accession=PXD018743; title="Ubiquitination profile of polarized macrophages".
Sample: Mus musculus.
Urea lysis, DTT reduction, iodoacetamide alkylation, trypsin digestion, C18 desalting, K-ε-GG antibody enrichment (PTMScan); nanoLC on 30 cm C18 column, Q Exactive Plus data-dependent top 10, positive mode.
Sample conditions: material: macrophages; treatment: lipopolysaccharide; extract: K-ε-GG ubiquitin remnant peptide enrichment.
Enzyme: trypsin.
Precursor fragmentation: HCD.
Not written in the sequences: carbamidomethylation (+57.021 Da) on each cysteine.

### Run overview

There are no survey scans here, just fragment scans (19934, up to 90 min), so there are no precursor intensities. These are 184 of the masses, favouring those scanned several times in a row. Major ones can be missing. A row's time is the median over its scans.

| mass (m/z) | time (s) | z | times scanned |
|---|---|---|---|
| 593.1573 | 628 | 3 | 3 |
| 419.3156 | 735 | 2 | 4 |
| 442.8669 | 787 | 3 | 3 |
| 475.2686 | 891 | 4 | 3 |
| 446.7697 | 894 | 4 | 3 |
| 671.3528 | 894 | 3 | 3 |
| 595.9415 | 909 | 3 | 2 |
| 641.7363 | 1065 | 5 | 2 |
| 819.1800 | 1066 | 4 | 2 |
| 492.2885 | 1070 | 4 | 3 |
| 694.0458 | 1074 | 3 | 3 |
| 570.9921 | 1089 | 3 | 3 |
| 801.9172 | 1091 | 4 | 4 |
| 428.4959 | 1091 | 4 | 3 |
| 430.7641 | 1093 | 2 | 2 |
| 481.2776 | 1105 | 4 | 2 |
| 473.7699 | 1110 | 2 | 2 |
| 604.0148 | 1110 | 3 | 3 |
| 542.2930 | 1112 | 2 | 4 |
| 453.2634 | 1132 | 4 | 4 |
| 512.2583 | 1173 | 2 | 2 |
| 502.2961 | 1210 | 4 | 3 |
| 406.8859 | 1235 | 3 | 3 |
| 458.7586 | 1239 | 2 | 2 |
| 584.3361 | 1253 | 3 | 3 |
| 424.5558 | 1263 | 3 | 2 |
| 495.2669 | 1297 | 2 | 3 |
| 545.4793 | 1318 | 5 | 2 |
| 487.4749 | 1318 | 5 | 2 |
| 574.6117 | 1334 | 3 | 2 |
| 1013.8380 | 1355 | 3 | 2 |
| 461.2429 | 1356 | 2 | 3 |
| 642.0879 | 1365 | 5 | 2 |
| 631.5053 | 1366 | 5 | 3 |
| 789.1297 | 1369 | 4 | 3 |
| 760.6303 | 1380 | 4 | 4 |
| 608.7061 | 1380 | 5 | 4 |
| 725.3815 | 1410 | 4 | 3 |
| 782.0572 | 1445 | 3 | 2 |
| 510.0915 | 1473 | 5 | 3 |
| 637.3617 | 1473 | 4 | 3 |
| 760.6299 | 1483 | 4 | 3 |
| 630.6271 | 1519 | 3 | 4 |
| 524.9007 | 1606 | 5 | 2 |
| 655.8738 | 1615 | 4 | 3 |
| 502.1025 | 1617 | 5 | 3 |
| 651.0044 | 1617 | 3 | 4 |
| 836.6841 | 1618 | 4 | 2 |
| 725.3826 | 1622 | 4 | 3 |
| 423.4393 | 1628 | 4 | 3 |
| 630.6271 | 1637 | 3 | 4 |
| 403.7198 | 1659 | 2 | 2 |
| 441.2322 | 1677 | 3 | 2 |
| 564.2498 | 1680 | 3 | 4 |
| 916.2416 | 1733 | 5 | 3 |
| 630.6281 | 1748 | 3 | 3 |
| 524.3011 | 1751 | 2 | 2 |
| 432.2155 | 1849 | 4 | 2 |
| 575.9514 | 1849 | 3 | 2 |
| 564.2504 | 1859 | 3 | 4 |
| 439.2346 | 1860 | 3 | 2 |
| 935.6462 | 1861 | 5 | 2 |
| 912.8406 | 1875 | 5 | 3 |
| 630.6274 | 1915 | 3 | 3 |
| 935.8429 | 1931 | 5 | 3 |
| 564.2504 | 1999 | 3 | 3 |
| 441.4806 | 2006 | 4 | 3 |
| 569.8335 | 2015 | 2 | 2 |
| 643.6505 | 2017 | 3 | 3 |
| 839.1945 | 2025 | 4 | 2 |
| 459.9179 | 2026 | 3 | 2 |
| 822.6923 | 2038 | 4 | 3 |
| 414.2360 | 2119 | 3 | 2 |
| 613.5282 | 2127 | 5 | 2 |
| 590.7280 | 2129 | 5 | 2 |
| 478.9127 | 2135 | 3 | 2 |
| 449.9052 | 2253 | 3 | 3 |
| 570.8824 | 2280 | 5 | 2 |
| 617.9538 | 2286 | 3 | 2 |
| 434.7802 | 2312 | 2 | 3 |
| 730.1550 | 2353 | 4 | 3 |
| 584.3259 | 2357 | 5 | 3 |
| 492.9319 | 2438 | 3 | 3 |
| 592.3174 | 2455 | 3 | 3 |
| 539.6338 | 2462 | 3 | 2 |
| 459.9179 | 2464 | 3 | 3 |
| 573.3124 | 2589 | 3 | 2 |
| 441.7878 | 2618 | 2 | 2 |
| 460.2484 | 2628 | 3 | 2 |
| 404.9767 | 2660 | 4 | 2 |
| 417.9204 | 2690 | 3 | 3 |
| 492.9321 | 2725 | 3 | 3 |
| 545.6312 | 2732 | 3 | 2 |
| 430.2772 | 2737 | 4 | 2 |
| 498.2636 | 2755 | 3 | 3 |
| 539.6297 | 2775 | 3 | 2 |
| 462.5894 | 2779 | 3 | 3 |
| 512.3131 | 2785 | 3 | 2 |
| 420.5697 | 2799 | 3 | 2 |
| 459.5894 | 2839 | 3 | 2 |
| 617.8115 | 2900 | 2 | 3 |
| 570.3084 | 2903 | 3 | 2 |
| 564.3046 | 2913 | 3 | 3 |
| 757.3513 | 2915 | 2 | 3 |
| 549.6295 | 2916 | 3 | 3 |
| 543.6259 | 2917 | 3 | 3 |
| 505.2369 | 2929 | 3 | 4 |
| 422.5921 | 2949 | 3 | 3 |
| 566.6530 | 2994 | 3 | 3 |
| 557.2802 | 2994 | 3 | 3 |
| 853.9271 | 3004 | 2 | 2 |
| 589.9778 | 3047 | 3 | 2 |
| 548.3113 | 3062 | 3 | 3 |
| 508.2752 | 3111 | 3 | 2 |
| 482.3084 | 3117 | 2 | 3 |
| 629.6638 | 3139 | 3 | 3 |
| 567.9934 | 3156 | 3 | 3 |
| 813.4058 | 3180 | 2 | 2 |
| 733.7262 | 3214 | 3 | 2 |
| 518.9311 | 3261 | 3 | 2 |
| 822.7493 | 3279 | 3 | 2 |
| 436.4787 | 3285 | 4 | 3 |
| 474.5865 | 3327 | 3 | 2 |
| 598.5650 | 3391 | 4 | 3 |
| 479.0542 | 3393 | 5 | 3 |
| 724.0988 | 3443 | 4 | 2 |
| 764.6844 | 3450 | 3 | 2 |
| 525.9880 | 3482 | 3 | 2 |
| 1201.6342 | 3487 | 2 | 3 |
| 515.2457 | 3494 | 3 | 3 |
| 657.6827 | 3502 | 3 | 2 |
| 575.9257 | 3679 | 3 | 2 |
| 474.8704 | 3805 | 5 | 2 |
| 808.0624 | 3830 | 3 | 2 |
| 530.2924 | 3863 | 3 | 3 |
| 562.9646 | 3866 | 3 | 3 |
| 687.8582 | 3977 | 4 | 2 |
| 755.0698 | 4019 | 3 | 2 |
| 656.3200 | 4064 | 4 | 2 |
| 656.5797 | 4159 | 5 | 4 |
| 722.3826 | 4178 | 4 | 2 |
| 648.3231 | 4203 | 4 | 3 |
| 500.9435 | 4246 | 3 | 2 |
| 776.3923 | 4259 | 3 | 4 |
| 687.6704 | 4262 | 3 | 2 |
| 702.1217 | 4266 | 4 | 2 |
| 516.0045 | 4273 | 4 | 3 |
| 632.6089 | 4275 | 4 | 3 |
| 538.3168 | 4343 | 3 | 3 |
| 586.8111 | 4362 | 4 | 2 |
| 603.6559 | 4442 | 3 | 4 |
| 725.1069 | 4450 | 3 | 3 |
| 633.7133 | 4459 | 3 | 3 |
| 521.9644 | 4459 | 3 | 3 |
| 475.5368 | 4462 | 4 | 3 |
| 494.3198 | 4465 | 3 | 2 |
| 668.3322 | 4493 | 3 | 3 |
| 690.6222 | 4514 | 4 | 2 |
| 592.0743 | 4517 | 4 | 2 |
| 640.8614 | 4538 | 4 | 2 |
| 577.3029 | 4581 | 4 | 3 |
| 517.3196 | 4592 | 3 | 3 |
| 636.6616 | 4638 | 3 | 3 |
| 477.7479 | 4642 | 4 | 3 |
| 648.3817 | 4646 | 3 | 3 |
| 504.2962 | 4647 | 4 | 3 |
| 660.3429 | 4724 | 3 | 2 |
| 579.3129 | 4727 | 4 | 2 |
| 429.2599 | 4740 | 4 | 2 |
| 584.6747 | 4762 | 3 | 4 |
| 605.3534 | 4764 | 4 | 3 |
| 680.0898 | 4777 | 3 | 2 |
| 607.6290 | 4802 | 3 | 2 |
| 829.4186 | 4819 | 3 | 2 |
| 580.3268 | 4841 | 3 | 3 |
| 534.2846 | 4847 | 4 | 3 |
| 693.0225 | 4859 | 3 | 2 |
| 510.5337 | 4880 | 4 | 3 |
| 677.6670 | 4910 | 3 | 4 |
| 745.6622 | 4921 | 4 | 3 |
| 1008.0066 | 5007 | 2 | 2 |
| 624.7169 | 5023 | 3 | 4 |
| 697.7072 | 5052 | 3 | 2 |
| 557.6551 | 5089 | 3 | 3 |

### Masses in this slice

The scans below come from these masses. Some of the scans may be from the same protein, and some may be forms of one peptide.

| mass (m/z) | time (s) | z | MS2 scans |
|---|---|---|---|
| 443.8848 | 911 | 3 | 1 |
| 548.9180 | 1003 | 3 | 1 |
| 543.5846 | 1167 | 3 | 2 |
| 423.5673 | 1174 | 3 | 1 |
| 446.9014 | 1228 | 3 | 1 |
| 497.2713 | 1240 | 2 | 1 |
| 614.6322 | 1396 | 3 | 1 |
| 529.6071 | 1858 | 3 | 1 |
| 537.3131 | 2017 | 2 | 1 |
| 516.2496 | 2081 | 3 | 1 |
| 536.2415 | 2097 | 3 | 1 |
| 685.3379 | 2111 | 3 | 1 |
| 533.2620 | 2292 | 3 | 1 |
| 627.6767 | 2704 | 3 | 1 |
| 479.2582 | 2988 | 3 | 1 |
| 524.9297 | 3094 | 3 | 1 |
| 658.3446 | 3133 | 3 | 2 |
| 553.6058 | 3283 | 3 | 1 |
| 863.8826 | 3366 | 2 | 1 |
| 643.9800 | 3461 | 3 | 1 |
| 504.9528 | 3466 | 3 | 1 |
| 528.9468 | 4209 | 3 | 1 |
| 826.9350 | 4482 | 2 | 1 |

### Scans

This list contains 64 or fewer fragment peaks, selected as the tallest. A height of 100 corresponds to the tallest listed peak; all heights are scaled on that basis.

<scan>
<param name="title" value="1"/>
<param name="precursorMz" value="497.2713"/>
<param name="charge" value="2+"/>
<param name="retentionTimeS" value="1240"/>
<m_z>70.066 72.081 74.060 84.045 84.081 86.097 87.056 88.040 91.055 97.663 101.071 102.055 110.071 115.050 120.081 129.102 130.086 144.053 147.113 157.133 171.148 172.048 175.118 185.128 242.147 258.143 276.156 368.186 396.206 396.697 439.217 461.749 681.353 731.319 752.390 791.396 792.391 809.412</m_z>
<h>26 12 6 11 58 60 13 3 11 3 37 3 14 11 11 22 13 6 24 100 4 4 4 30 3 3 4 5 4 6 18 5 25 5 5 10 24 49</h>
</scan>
Sequence: ALQK[+114.0429]YEK (near certain)
Source protein: T-complex protein 1 subunit epsilon (Cct5, P80316)
Fragment annotation: 84.045 is immonium E-H2O, 84.081 is immonium K-NH3, 86.097 is immonium L/I, 101.071 is immonium Q, 102.055 is immonium E, 129.102 is y1-H2O, 130.086 is y1-NH3, 147.113 is y1, 157.133 is a2, 185.128 is b2, 242.147 is int(LQ), 258.143 is y2-H2O, 276.156 is y2, 396.206 is y5-H2O^2, 396.697 is y5-NH3^2, 439.217 is y3, 461.749 is y6^2, 681.353 is y4, 791.396 is y5-H2O, 792.391 is y5-NH3, 809.412 is y5

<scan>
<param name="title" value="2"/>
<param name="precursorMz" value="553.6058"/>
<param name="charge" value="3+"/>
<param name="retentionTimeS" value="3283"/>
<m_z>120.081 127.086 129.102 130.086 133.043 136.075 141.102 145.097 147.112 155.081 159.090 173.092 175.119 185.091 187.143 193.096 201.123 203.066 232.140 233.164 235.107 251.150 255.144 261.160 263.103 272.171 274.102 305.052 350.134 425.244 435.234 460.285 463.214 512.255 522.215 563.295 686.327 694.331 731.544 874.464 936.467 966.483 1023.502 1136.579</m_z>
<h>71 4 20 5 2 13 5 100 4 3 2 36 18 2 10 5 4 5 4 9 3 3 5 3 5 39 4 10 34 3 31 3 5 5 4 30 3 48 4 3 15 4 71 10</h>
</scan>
Sequence: TASDFISK[+114.0429]MQYPR at M+1 (near certain)
Source protein: Gelsolin (Gsn, P13020)
Fragment annotation: 120.081 is immonium F, 136.075 is immonium Y, 145.097 is a2, 155.081 is b2-H2O, 173.092 is b2, 175.119 is y1, 201.123 is int(IS), 203.066 is int(SD), 233.164 is int(FI-CO), 235.107 is int(DF-CO), 255.144 is y2-NH3, 261.160 is int(FI), 263.103 is int(DF), 272.171 is y2, 274.102 is int(ASD), 350.134 is int(SDF), 435.234 is y3, 512.255 is y7^2, 522.215 is b5, 563.295 is y4, 694.331 is y5, 936.467 is y6, 1023.502 is y7, 1136.579 is y8

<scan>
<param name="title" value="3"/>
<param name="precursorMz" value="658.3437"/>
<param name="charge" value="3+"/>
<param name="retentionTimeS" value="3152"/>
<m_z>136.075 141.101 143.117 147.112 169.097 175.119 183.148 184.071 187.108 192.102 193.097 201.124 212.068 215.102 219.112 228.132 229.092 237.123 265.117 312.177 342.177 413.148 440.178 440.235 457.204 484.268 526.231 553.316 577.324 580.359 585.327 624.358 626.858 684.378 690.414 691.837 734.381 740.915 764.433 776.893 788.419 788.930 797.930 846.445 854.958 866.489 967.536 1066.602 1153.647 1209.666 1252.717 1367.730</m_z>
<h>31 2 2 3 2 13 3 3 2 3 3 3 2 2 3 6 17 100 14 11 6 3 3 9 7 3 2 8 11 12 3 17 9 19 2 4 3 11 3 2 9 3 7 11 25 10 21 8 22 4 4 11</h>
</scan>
Sequence: TYNNLDVSVTK[+114.0429]ALQHR (near certain)
Source protein: 5'-AMP-activated protein kinase subunit gamma-1 (Prkag1, O54950)
Fragment annotation: 136.075 is immonium Y, 169.097 is int(VS-H2O), 175.119 is y1, 187.108 is int(VS), 201.124 is int(VT), 215.102 is int(DV), 228.132 is int(NL), 229.092 is int(NN), 237.123 is a2, 265.117 is b2, 312.177 is y2, 342.177 is int(NNL), 440.235 is y3, 457.204 is int(NNLD), 484.268 is y7^2, 553.316 is y4, 577.324 is y9^2, 624.358 is y5, 626.858 is y10^2, 684.378 is y11^2, 740.915 is y12^2, 788.930 is y13-H2O^2, 797.930 is y13^2, 846.445 is y14-NH3^2, 854.958 is y14^2, 866.489 is y6, 967.536 is y7, 1066.602 is y8, 1153.647 is y9, 1252.717 is y10, 1367.730 is y11

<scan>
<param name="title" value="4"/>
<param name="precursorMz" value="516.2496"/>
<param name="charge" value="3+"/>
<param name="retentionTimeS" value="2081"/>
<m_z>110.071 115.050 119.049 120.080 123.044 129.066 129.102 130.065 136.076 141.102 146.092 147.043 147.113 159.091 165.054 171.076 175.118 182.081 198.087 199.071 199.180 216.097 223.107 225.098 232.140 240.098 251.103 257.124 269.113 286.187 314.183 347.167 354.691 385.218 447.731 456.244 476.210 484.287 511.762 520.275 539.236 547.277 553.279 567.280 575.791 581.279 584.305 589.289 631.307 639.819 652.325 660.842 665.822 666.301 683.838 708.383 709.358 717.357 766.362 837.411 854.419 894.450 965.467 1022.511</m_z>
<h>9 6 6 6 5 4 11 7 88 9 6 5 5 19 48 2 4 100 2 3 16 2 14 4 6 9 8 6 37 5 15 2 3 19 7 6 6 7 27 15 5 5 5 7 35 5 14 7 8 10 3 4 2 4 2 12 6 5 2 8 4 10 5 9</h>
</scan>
Sequence: K[+114.0429]AAVSHWQQQSY (near certain)
Source protein: Catenin beta-1 (Ctnnb1, Q02248)
Fragment annotation: 110.071 is immonium H, 136.076 is immonium Y, 159.091 is immonium W, 182.081 is y1, 198.087 is int(QS-H2O), 216.097 is int(QS), 225.098 is int(SH), 251.103 is y2-H2O, 257.124 is int(QQ), 269.113 is y2, 286.187 is a2, 314.183 is b2, 354.691 is b6^2, 385.218 is b3, 447.731 is b7^2, 484.287 is b4, 511.762 is b8^2, 539.236 is int(SHWQ), 567.280 is b9-NH3^2, 575.791 is b9^2, 631.307 is b10-NH3^2, 639.819 is b10^2, 708.383 is b6, 894.450 is b7, 1022.511 is b8

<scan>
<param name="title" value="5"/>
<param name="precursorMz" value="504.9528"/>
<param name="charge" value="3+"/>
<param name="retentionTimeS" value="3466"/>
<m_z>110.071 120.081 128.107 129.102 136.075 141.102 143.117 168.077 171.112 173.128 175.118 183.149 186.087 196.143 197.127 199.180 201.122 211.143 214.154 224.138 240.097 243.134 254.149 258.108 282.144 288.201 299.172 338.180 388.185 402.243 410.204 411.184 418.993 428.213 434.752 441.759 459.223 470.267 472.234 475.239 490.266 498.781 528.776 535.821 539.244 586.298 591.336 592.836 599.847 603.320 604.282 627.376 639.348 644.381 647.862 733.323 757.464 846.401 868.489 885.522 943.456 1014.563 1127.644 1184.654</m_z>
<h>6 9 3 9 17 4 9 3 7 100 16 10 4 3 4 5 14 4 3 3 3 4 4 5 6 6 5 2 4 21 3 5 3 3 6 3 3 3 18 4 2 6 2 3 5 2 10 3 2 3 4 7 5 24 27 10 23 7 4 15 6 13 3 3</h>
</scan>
Sequence: SLQGLEQLK[+114.0429]NLR (near certain)
Source protein: Serine/threonine-protein kinase 11-interacting protein (Stk11ip, Q3TAA7)
Fragment annotation: 143.117 is int(GL-CO), 171.112 is int(GL), 173.128 is a2, 175.118 is y1, 186.087 is int(QG), 201.122 is b2, 240.097 is int(EQ-H2O), 243.134 is int(LE), 258.108 is int(EQ), 288.201 is y2, 299.172 is int(LQG), 402.243 is y3, 428.213 is int(QGLE), 434.752 is y6-NH3^2, 470.267 is int(LK[+114.0429]N), 498.781 is y7-H2O^2, 592.836 is y9^2, 644.381 is y4, 647.862 is y10-H2O^2, 757.464 is y5, 868.489 is y6-NH3, 885.522 is y6, 1014.563 is y7, 1127.644 is y8

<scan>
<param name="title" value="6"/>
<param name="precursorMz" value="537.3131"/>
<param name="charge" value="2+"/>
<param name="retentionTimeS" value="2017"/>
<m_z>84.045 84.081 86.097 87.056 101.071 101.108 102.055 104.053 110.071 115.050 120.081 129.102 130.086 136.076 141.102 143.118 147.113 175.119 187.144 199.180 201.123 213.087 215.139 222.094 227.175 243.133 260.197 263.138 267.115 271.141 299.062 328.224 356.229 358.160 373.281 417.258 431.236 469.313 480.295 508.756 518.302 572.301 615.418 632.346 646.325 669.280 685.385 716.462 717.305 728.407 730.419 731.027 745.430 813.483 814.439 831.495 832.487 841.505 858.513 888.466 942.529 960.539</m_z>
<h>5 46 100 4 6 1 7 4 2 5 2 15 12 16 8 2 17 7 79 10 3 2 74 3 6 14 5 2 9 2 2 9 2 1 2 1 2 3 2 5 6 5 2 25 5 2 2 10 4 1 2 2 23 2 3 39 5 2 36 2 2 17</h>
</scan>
Sequence: LEDTK[+114.0429]LIK (near certain)
Source protein: T-complex protein 1 subunit epsilon (Cct5, P80316)
Fragment annotation: 84.045 is immonium E-H2O, 84.081 is immonium K-NH3, 86.097 is immonium L/I, 101.108 is immonium K, 102.055 is immonium E, 129.102 is y1-H2O, 130.086 is y1-NH3, 147.113 is y1, 199.180 is int(LI-CO), 215.139 is a2, 227.175 is int(LI), 243.133 is b2, 260.197 is y2, 356.229 is int(K[+114.0429]L), 358.160 is b3, 373.281 is y3, 469.313 is int(K[+114.0429]LI), 572.301 is int(DTK[+114.0429]L), 615.418 is y4, 716.462 is y5, 813.483 is y6-H2O, 814.439 is b6, 831.495 is y6, 942.529 is y7-H2O, 960.539 is y7

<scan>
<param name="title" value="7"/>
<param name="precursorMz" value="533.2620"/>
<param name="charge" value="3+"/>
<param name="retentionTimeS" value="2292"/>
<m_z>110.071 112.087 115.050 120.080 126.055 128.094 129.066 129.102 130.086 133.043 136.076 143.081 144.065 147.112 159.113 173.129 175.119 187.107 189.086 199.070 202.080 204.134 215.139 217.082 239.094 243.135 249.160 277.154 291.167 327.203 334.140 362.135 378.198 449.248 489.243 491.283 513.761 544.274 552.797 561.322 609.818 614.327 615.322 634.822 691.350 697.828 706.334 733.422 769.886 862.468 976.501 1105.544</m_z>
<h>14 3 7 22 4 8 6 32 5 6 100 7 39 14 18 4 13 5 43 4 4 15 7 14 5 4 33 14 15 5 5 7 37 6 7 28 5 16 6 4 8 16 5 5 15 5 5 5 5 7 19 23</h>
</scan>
Sequence: DTYLENEK[+114.0429]LSSGK (near certain)
Source protein: Dolichyl-diphosphooligosaccharide--protein glycosyltransferase subunit 1 (Rpn1, Q91YQ5)
Fragment annotation: 129.102 is y1-H2O, 130.086 is y1-NH3, 136.076 is immonium Y, 147.112 is y1, 187.107 is y2-NH3, 189.086 is a2, 199.070 is b2-H2O, 204.134 is y2, 215.139 is int(LE-CO), 217.082 is b2, 243.135 is int(LE), 249.160 is int(YL-CO), 277.154 is int(YL), 291.167 is y3, 362.135 is b3-H2O, 378.198 is y4, 491.283 is y5, 544.274 is y9-H2O^2, 609.818 is y10^2, 691.350 is y11^2, 697.828 is b11^2, 733.422 is y6, 862.468 is y7, 976.501 is y8, 1105.544 is y9

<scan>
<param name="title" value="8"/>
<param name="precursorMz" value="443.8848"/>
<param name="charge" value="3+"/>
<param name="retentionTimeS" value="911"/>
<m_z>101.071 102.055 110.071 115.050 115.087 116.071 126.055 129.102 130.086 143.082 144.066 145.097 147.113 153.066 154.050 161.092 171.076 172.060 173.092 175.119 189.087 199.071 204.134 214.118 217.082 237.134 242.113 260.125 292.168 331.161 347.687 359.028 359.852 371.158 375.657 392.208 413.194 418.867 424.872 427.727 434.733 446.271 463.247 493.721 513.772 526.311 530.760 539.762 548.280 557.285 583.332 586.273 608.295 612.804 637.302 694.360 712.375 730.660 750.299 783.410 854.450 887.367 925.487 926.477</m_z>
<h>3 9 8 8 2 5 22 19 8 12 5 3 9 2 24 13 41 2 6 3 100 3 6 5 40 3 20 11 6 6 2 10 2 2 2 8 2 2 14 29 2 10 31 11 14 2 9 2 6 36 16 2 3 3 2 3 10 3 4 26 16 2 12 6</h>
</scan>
Sequence: SESTAAAEHK[+114.0429]GK (near certain)
Source protein: Phosphoenolpyruvate carboxykinase [GTP], mitochondrial (Pck2, Q8BH04)
Fragment annotation: 102.055 is immonium E, 110.071 is immonium H, 115.087 is int(AA-CO), 129.102 is y1-H2O, 130.086 is y1-NH3, 143.082 is int(AA), 145.097 is int(TA-CO), 147.113 is y1, 173.092 is int(TA), 189.087 is a2, 199.071 is b2-H2O, 204.134 is y2, 214.118 is int(AAA), 217.082 is b2, 242.113 is int(STA-H2O), 260.125 is int(STA), 292.168 is y4^2, 331.161 is int(STAA), 347.687 is y5-H2O^2, 392.208 is y6^2, 427.727 is y7^2, 446.271 is y3, 463.247 is y8^2, 513.772 is y9^2, 548.280 is y10-H2O^2, 557.285 is y10^2, 583.332 is y4, 612.804 is y11-H2O^2, 694.360 is y5-H2O, 712.375 is y5, 783.410 is y6, 854.450 is y7, 925.487 is y8

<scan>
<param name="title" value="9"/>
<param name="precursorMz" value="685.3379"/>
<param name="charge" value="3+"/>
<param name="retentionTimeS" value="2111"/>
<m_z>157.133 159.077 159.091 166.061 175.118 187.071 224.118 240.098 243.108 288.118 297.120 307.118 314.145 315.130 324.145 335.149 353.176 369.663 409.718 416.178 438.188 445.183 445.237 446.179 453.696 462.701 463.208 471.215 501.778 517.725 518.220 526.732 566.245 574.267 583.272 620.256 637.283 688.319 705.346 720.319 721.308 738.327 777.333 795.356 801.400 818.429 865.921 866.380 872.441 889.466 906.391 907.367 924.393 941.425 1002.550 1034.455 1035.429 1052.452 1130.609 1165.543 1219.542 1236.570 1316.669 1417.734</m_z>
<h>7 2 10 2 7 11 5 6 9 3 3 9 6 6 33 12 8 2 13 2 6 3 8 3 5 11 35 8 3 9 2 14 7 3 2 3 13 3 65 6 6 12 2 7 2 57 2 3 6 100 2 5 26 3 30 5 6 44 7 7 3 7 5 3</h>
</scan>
Sequence: WHNQATGEQIAIK[+114.0429]QCR (near certain)
Source protein: Inhibitor of nuclear factor kappa-B kinase subunit beta (Ikbkb, O88351)
Fragment annotation: 159.077 is int(TG), 159.091 is immonium W, 175.118 is y1, 187.071 is int(GE), 243.108 is int(NQ), 288.118 is int(TGE), 297.120 is int(GEQ-H2O), 314.145 is int(NQA), 315.130 is int(GEQ), 324.145 is b2, 335.149 is y2, 353.176 is y4^2, 409.718 is y5^2, 416.178 is int(TGEQ), 438.188 is b3, 445.237 is y6^2, 446.179 is y3-NH3, 453.696 is b8-H2O^2, 462.701 is b8^2, 463.208 is y3, 501.778 is y7^2, 517.725 is b9-H2O^2, 518.220 is b9-NH3^2, 526.732 is b9^2, 566.245 is b4, 574.267 is b10-H2O^2, 583.272 is b10^2, 620.256 is b5-NH3, 637.283 is b5, 688.319 is y4-NH3, 705.346 is y4, 720.319 is b6-H2O, 721.308 is b6-NH3, 738.327 is b6, 795.356 is b7, 801.400 is y5-NH3, 818.429 is y5, 872.441 is y6-NH3, 889.466 is y6, 906.391 is b8-H2O, 907.367 is b8-NH3, 924.393 is b8, 1002.550 is y7, 1035.429 is b9-NH3, 1052.452 is b9, 1130.609 is y8, 1165.543 is b10, 1219.542 is b11-NH3, 1236.570 is b11, 1316.669 is y10

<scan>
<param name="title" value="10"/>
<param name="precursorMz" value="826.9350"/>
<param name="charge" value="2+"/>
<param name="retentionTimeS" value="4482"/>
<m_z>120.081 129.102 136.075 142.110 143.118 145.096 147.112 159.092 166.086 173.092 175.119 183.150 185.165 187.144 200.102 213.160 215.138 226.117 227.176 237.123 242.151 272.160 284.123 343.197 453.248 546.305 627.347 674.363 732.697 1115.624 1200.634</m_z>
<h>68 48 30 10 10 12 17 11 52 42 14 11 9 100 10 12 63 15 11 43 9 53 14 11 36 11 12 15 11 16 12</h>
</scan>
Sequence: unidentified

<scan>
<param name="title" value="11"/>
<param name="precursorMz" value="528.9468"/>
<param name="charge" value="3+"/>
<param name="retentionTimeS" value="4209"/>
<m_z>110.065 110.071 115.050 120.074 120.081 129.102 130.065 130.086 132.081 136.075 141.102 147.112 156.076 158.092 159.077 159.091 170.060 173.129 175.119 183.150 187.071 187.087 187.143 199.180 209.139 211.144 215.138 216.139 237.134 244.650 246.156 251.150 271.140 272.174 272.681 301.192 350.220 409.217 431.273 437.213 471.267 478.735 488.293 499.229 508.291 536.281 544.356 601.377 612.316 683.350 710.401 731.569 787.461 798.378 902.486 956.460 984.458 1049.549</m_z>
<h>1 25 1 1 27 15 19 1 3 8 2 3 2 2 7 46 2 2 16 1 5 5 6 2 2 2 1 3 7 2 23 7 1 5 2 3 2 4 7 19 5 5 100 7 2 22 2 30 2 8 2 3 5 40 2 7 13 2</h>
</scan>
Sequence: DALHVFDWIK[+114.0429]AR (near certain)
Source protein: Lysophosphatidylserine lipase ABHD12 (Abhd12, Q99LR1)
Fragment annotation: 110.071 is immonium H, 120.081 is immonium F, 158.092 is y1-NH3, 159.077 is a2, 159.091 is immonium W, 175.119 is y1, 187.071 is b2, 209.139 is int(HV-CO), 237.134 is int(HV), 244.650 is y3^2, 246.156 is y2, 251.150 is int(LH), 301.192 is y4^2, 350.220 is int(LHV), 409.217 is a4, 437.213 is b4, 471.267 is y3-NH3, 488.293 is y3, 499.229 is int(HVFD), 508.291 is a5, 536.281 is b5, 601.377 is y4, 683.350 is b6, 787.461 is y5, 798.378 is b7, 902.486 is y6, 956.460 is a8, 984.458 is b8, 1049.549 is y7

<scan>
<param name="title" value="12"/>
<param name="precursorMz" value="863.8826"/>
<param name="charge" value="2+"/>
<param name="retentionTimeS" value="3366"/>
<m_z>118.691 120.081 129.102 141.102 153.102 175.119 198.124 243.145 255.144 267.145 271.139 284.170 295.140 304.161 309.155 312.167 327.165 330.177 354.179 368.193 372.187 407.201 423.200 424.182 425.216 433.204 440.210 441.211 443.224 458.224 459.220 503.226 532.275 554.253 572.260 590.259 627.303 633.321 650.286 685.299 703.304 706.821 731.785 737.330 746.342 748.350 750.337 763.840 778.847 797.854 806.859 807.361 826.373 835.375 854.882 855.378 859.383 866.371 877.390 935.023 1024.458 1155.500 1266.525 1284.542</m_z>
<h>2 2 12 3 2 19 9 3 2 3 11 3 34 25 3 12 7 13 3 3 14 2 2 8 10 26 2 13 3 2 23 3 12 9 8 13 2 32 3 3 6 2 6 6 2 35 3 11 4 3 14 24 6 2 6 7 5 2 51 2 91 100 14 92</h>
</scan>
Sequence: [+42.0106]-ASK[+114.0429]EMFEDTVEER (near certain)
Source protein: Histone-binding protein RBBP7 (Rbbp7, Q60973)
Fragment annotation: 120.081 is immonium F, 175.119 is y1, 304.161 is y2, 312.167 is int(SK[+114.0429]-H2O), 330.177 is int(SK[+114.0429]), 354.179 is int(K[+114.0429]E-H2O), 372.187 is int(K[+114.0429]E), 425.216 is b3-H2O, 433.204 is y3, 441.211 is int(SK[+114.0429]E-H2O), 443.224 is b3, 459.220 is int(SK[+114.0429]E), 503.226 is int(K[+114.0429]EM), 532.275 is y4, 554.253 is b4-H2O, 590.259 is int(SK[+114.0429]EM), 633.321 is y5, 685.299 is b5-H2O, 703.304 is b5, 748.350 is y6, 763.840 is y11^2, 807.361 is y12^2, 854.882 is parent-H2O^2, 855.378 is parent-H2O^2 13C, 859.383 is y7-H2O, 877.390 is y7, 1024.458 is y8, 1155.500 is y9, 1266.525 is y10-H2O, 1284.542 is y10

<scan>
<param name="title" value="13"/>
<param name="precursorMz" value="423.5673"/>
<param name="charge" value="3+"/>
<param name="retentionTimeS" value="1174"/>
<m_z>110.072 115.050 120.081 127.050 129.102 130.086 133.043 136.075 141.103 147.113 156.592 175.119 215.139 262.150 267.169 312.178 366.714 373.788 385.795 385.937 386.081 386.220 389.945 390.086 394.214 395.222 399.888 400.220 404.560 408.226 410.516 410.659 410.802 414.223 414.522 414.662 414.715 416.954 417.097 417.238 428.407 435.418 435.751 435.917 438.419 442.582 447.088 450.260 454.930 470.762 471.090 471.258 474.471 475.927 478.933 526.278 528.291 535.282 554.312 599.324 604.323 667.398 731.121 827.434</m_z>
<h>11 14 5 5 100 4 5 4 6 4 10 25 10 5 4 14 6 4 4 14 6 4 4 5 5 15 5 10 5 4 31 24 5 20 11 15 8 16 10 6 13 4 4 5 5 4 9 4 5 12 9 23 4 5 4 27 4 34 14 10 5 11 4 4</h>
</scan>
Sequence: AKELCLK[+114.0429]HR (near certain)
Source protein: WASP homolog-associated protein with actin, membranes and microtubules (Whamm, Q571B6)
Fragment annotation: 110.072 is immonium H, 133.043 is immonium C(cam), 156.592 is y2^2, 175.119 is y1, 312.178 is y2, 399.888 is y8^3, 414.223 is y5^2, 470.762 is y6^2, 526.278 is y7-H2O^2, 535.282 is y7^2, 554.312 is y3, 599.324 is y8^2, 667.398 is y4, 827.434 is y5

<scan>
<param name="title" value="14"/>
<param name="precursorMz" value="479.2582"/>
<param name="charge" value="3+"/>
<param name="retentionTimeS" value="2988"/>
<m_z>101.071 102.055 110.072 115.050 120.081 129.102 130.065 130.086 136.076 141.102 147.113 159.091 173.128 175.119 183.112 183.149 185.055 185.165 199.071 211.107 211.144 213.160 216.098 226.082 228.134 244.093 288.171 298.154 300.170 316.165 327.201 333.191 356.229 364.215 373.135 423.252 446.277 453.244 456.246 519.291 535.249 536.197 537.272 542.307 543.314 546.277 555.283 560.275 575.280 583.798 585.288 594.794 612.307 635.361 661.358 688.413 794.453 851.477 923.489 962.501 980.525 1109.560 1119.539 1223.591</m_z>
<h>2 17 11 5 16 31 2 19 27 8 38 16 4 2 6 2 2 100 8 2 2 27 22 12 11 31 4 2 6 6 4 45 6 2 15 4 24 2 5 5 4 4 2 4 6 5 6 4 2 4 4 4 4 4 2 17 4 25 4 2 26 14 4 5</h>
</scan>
Sequence: VINEEYK[+114.0429]IWK (near certain)
Source protein: Histone-binding protein RBBP7 (Rbbp7, Q60973) (or a close relative)
Fragment annotation: 102.055 is immonium E, 129.102 is y1-H2O, 130.086 is y1-NH3, 136.076 is immonium Y, 147.113 is y1, 159.091 is immonium W, 185.165 is a2, 213.160 is b2, 216.098 is int(NE-CO), 226.082 is int(NE-H2O), 228.134 is int(IN), 244.093 is int(NE), 300.170 is int(IW), 316.165 is y2-NH3, 327.201 is b3, 333.191 is y2, 356.229 is int(K[+114.0429]I), 373.135 is int(NEE), 446.277 is y3, 456.246 is b4, 519.291 is int(YK[+114.0429]I), 535.249 is int(EYK[+114.0429]), 536.197 is int(NEEY), 542.307 is int(K[+114.0429]IW), 546.277 is y7-H2O^2, 555.283 is y7^2, 585.288 is b5, 612.307 is y8^2, 688.413 is y4, 851.477 is y5, 962.501 is y6-H2O, 980.525 is y6, 1109.560 is y7, 1223.591 is y8

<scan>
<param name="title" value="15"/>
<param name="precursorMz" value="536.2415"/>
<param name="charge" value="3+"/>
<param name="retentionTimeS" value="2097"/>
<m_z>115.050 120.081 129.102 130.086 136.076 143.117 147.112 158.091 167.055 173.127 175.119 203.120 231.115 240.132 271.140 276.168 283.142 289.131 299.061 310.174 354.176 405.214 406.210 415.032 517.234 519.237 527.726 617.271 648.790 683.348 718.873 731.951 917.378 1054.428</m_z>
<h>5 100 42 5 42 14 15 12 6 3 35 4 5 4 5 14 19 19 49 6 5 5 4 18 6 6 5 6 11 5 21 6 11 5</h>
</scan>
Sequence: FYK[+114.0429]HNADFCYK (near certain)
Source protein: Sorbitol dehydrogenase (Sord, Q64442)
Fragment annotation: 120.081 is immonium F, 129.102 is y1-H2O, 130.086 is y1-NH3, 136.076 is immonium Y, 147.112 is y1, 283.142 is a2, 310.174 is y2, 527.726 is y8^2, 617.271 is y4, 648.790 is y9^2, 917.378 is y7, 1054.428 is y8

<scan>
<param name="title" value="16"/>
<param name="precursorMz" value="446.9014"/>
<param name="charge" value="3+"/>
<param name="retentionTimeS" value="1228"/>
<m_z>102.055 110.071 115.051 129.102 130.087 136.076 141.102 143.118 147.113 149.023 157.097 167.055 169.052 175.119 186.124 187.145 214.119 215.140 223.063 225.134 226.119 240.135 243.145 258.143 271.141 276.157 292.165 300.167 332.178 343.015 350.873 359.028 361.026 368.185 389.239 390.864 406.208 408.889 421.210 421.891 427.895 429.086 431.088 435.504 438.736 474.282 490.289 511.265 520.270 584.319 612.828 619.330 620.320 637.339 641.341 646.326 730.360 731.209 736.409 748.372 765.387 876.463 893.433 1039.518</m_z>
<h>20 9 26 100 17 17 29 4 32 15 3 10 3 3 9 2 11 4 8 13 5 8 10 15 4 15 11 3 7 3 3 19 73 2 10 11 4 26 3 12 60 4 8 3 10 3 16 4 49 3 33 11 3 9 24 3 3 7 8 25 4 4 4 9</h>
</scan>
Sequence: GK[+114.0429]YKEETIEK (near certain)
Source protein: Large ribosomal subunit protein uL24 (Rpl26, P61255)
Fragment annotation: 102.055 is immonium E, 129.102 is y1-H2O, 130.087 is y1-NH3, 136.076 is immonium Y, 147.113 is y1, 258.143 is y2-H2O, 276.157 is y2, 300.167 is b2, 389.239 is y3, 421.210 is int(YKE), 427.895 is y9^3, 438.736 is y7^2, 490.289 is y4, 511.265 is y8-H2O^2, 520.270 is y8^2, 619.330 is y5, 641.341 is y9^2, 730.360 is y6-H2O, 748.372 is y6, 876.463 is y7, 1039.518 is y8

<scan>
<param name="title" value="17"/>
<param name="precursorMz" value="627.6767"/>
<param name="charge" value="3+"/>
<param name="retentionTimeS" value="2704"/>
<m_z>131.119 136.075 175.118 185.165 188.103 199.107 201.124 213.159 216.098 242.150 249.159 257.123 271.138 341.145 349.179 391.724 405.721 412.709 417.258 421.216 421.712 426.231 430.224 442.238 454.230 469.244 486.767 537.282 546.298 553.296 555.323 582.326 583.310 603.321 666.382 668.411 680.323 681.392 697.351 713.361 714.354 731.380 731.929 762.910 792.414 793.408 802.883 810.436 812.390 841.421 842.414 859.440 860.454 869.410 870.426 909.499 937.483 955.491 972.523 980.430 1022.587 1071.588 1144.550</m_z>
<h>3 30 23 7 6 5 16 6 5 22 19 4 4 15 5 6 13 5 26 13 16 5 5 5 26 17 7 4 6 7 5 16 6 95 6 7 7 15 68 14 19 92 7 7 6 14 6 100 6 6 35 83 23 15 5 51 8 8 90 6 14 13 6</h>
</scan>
Sequence: DLKPENIVLQQGEK[+114.0429]R (near certain)
Source protein: Inhibitor of nuclear factor kappa-B kinase subunit beta (Ikbkb, O88351)
Fragment annotation: 175.118 is y1, 185.165 is int(IV-CO), 201.124 is a2, 213.159 is int(IV), 242.150 is int(LQ), 257.123 is int(QQ), 341.145 is int(PEN), 349.179 is b6^2, 405.721 is b7^2, 417.258 is y2, 421.216 is y6-H2O^2, 421.712 is y6-NH3^2, 430.224 is y6^2, 454.230 is int(PENI), 469.244 is int(KPEN), 486.767 is y7^2, 546.298 is y3, 553.296 is int(PENIV), 583.310 is b5, 603.321 is y4, 666.382 is int(PENIVL), 680.323 is b6-NH3, 697.351 is b6, 713.361 is y5-H2O, 714.354 is y5-NH3, 731.380 is y5, 762.910 is y12^2, 793.408 is b7-NH3, 810.436 is b7, 841.421 is y6-H2O, 842.414 is y6-NH3, 859.440 is y6, 909.499 is b8, 955.491 is y7-NH3, 972.523 is y7, 1022.587 is b9, 1071.588 is y8

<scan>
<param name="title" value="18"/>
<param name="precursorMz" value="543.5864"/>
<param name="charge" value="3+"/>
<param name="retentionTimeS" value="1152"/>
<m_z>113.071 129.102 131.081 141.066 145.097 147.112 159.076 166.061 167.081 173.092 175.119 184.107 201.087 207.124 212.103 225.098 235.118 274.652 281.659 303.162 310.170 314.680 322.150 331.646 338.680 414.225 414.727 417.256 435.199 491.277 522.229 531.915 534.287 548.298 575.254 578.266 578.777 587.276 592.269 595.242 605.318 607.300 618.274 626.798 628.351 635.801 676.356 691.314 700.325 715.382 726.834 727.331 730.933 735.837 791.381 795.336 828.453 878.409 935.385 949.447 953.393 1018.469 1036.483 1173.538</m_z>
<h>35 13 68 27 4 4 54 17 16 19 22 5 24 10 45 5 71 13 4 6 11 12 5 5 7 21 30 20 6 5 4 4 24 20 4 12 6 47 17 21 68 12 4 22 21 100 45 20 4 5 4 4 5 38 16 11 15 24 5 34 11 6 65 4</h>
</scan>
Sequence: GTAEPHSASDAGMK[+114.0429]R (near certain)
Source protein: Lysophosphatidylserine lipase ABHD12 (Abhd12, Q99LR1)
Fragment annotation: 131.081 is a2, 141.066 is b2-H2O, 145.097 is int(TA-CO), 159.076 is b2, 173.092 is int(TA), 175.119 is y1, 201.087 is int(AE), 207.124 is int(PH-CO), 212.103 is b3-H2O, 225.098 is int(HS), 235.118 is int(PH), 274.652 is y3^2, 303.162 is y4^2, 322.150 is int(PHS), 331.646 is b7-H2O^2, 338.680 is y5^2, 417.256 is y2, 435.199 is int(AEPH), 548.298 is y3, 575.254 is b6-H2O, 578.266 is y10-H2O^2, 587.276 is y10^2, 595.242 is int(PHSASD), 605.318 is y4, 626.798 is y11-H2O^2, 635.801 is y11^2, 676.356 is y5, 691.314 is y12-H2O^2, 700.325 is y12^2, 726.834 is y13-H2O^2, 727.331 is y13-NH3^2, 735.837 is y13^2, 791.381 is y6, 878.409 is y7, 935.385 is b10-H2O, 949.447 is y8, 953.393 is b10, 1018.469 is y9-H2O, 1036.483 is y9, 1173.538 is y10

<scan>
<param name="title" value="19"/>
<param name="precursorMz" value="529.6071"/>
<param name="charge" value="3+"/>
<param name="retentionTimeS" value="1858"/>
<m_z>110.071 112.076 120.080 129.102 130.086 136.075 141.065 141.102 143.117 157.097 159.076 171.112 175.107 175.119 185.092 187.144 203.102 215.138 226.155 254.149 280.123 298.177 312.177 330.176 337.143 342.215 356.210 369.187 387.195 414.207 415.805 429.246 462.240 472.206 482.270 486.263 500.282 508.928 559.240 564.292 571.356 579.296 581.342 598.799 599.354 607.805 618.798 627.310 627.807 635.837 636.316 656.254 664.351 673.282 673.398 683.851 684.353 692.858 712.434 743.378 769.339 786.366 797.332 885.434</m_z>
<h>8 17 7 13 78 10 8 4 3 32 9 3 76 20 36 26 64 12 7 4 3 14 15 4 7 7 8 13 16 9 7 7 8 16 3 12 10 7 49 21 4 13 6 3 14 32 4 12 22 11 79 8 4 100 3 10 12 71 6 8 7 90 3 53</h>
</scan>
Sequence: TTLGSK[+114.0429]VINSCHR (near certain)
Source protein: T-complex protein 1 subunit epsilon (Cct5, P80316)
Fragment annotation: 110.071 is immonium H, 143.117 is int(LG-CO), 171.112 is int(LG), 175.107 is a2, 175.119 is y1, 185.092 is b2-H2O, 187.144 is int(TL-CO), 203.102 is b2, 215.138 is int(TL), 280.123 is y4^2, 298.177 is b3-H2O, 312.177 is y2, 330.176 is int(SK[+114.0429]), 337.143 is y5^2, 342.215 is int(K[+114.0429]V), 369.187 is int(GSK[+114.0429]-H2O), 387.195 is int(GSK[+114.0429]), 429.246 is int(SK[+114.0429]V), 462.240 is y11^3, 472.206 is y3, 486.263 is int(GSK[+114.0429]V), 500.282 is int(LGSK[+114.0429]), 559.240 is y4, 564.292 is y8^2, 598.799 is y9-H2O^2, 607.805 is y9^2, 627.310 is y10-H2O^2, 627.807 is y10-NH3^2, 636.316 is y10^2, 656.254 is y5-NH3, 673.282 is y5, 683.851 is y11-H2O^2, 684.353 is y11-H2O^2 13C, 692.858 is y11^2, 743.378 is y12^2, 769.339 is y6-NH3, 786.366 is y6, 885.434 is y7

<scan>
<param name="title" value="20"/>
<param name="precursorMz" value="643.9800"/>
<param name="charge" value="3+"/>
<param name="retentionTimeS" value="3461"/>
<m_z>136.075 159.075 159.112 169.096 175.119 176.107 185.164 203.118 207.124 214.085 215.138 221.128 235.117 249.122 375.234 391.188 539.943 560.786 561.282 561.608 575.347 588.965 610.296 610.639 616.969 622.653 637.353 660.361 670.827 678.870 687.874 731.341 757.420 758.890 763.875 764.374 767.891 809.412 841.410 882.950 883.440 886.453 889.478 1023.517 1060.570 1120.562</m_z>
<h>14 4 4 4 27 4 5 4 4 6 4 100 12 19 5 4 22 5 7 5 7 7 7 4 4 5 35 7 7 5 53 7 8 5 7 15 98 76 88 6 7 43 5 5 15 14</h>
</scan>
Sequence: unknown

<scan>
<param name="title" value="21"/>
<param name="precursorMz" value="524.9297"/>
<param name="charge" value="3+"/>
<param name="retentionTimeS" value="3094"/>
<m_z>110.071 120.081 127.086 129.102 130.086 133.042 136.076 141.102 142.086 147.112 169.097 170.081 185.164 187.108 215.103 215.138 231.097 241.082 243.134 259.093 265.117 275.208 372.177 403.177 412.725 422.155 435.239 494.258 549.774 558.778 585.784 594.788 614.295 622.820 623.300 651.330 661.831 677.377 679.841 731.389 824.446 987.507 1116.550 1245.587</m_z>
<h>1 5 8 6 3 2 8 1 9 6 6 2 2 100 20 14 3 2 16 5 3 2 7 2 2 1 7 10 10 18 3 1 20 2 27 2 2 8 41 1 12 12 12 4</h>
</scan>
Sequence: DVIEEYFK[+114.0429]CKK (near certain)
Source protein: Small ribosomal subunit protein eS12 (Rps12, P63323)
Fragment annotation: 120.081 is immonium F, 129.102 is y1-H2O, 130.086 is y1-NH3, 133.042 is immonium C(cam), 136.076 is immonium Y, 147.112 is y1, 187.108 is a2, 215.103 is b2, 215.138 is int(IE-CO), 231.097 is int(EE-CO), 241.082 is int(EE-H2O), 243.134 is int(IE), 259.093 is int(EE), 275.208 is y2, 372.177 is int(IEE), 403.177 is int(K[+114.0429]C), 412.725 is y5^2, 422.155 is int(EEY), 435.239 is y3, 494.258 is y6^2, 549.774 is y7-H2O^2, 558.778 is y7^2, 614.295 is y8-H2O^2, 623.300 is y8^2, 677.377 is y4, 679.841 is y9^2, 824.446 is y5, 987.507 is y6, 1116.550 is y7, 1245.587 is y8

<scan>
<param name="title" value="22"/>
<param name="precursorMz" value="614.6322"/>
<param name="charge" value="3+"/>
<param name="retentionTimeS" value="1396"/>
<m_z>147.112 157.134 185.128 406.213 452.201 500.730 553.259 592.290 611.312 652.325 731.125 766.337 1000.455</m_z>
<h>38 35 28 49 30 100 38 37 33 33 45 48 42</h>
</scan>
Sequence: LAGK[+114.0429]GTAEPHSASDAGMK (very likely)
Source protein: Lysophosphatidylserine lipase ABHD12 (Abhd12, Q99LR1)
Fragment annotation: 147.112 is y1, 157.134 is a2, 185.128 is b2, 406.213 is y4, 452.201 is y9^2, 500.730 is y10^2, 553.259 is y16^3, 652.325 is b13-H2O^2, 766.337 is y8, 1000.455 is y10

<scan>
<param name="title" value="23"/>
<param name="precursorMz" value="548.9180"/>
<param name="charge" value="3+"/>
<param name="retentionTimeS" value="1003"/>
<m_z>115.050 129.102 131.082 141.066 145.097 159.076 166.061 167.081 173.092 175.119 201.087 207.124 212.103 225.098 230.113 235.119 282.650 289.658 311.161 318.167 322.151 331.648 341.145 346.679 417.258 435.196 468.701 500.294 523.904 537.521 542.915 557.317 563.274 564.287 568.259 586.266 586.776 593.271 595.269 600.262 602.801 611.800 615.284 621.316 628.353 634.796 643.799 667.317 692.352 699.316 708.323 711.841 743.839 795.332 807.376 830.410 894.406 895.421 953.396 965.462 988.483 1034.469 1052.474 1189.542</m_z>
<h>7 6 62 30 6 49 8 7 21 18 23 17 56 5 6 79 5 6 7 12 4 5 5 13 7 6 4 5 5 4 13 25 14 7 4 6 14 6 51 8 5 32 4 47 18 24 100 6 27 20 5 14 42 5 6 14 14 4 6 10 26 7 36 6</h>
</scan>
Relative to scan 18, this peptide measures about 15.99 Da heavier. Shared peaks include scan 18's b2, b10, y1 and y2. Moved by the same mass, divided by the ion's charge: that scan's y3 to 564.287, y3^2 to 282.650, y4 to 621.316, y4^2 to 311.161, y5 to 692.352.
Sequence: GTAEPHSASDAGM[+15.9949]K[+114.0429]R (near certain)
Source protein: Lysophosphatidylserine lipase ABHD12 (Abhd12, Q99LR1)
Fragment annotation: 131.082 is a2, 141.066 is b2-H2O, 145.097 is int(TA-CO), 159.076 is b2, 173.092 is int(TA), 175.119 is y1, 201.087 is int(AE), 207.124 is int(PH-CO), 212.103 is b3-H2O, 225.098 is int(HS), 230.113 is b3, 235.119 is int(PH), 282.650 is y3^2, 311.161 is y4^2, 322.151 is int(PHS), 331.648 is b7-H2O^2, 341.145 is b4-H2O, 346.679 is y5^2, 417.258 is y2, 435.196 is int(AEPH), 500.294 is y3-CH4SO, 542.915 is parent-H2O^3, 557.317 is y4-CH4SO, 563.274 is y10-CH4SO^2, 564.287 is y3, 586.266 is y10-H2O^2, 593.271 is b6, 595.269 is y10^2, 611.800 is y11-CH4SO^2, 621.316 is y4, 628.353 is y5-CH4SO, 634.796 is y11-H2O^2, 643.799 is y11^2, 692.352 is y5, 699.316 is y12-H2O^2, 708.323 is y12^2, 711.841 is y13-CH4SO^2, 743.839 is y13^2, 807.376 is y6, 830.410 is y7-CH4SO, 894.406 is y7, 953.396 is b10, 965.462 is y8, 988.483 is y9-CH4SO, 1034.469 is y9-H2O, 1052.474 is y9, 1189.542 is y10

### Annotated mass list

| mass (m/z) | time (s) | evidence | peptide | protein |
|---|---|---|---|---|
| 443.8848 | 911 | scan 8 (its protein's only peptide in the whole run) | SESTAAAEHK[+114.0429]GK | Pck2 (rests on one peptide) |
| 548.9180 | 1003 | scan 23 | GTAEPHSASDAGM[+15.9949]K[+114.0429]R | Abhd12 |
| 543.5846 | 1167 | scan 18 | GTAEPHSASDAGMK[+114.0429]R | Abhd12 |
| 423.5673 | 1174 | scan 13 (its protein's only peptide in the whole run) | AKELCLK[+114.0429]HR | Whamm (rests on one peptide) |
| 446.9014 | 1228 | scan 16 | GK[+114.0429]YKEETIEK | Rpl26 |
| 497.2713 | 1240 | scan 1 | ALQK[+114.0429]YEK | Cct5 |
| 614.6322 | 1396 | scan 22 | LAGK[+114.0429]GTAEPHSASDAGMK | Abhd12 |
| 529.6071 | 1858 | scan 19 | TTLGSK[+114.0429]VINSCHR | Cct5 |
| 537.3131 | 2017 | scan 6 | LEDTK[+114.0429]LIK | Cct5 |
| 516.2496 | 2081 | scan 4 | K[+114.0429]AAVSHWQQQSY | Ctnnb1 |
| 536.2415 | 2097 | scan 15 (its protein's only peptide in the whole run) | FYK[+114.0429]HNADFCYK | Sord (rests on one peptide) |
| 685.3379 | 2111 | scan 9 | WHNQATGEQIAIK[+114.0429]QCR | Ikbkb |
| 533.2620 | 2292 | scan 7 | DTYLENEK[+114.0429]LSSGK | Rpn1 |
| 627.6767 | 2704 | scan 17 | DLKPENIVLQQGEK[+114.0429]R | Ikbkb |
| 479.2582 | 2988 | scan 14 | VINEEYK[+114.0429]IWK | Rbbp7 (or a close relative) |
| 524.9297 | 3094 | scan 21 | DVIEEYFK[+114.0429]CKK | Rps12 |
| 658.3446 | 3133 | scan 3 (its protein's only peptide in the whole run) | TYNNLDVSVTK[+114.0429]ALQHR | Prkag1 (rests on one peptide) |
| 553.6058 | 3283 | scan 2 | TASDFISK[+114.0429]MQYPR at M+1 | Gsn |
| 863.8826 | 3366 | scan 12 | [+42.0106]-ASK[+114.0429]EMFEDTVEER | Rbbp7 |
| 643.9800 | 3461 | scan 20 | unassigned | - |
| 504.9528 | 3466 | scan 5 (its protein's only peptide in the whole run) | SLQGLEQLK[+114.0429]NLR | Stk11ip (rests on one peptide) |
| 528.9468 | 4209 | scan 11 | DALHVFDWIK[+114.0429]AR | Abhd12 |
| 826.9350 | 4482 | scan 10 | unassigned | - |

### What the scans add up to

- Scans 1, 6 and 19: 3 peptides of T-complex protein 1 subunit epsilon (Cct5, P80316). These scans cover residues 171-183, 219-226 and 276-282 of its 541 residues.
- Scans 9 and 17: 2 peptides of Inhibitor of nuclear factor kappa-B kinase subunit beta (Ikbkb, O88351). These scans cover residues 32-47 and 145-159 of its 757 residues.
- Scans 11, 18, 22 and 23: 3 peptides of Lysophosphatidylserine lipase ABHD12 (Abhd12, Q99LR1). These scans cover residues 42-60 and 223-234 of its 398 residues.
- Scans 12 and 14: 2 peptides of Histone-binding protein RBBP7 (Rbbp7, Q60973). These scans cover residues 2-24 of its 425 residues. 1 of the peptides could also come from a close relative.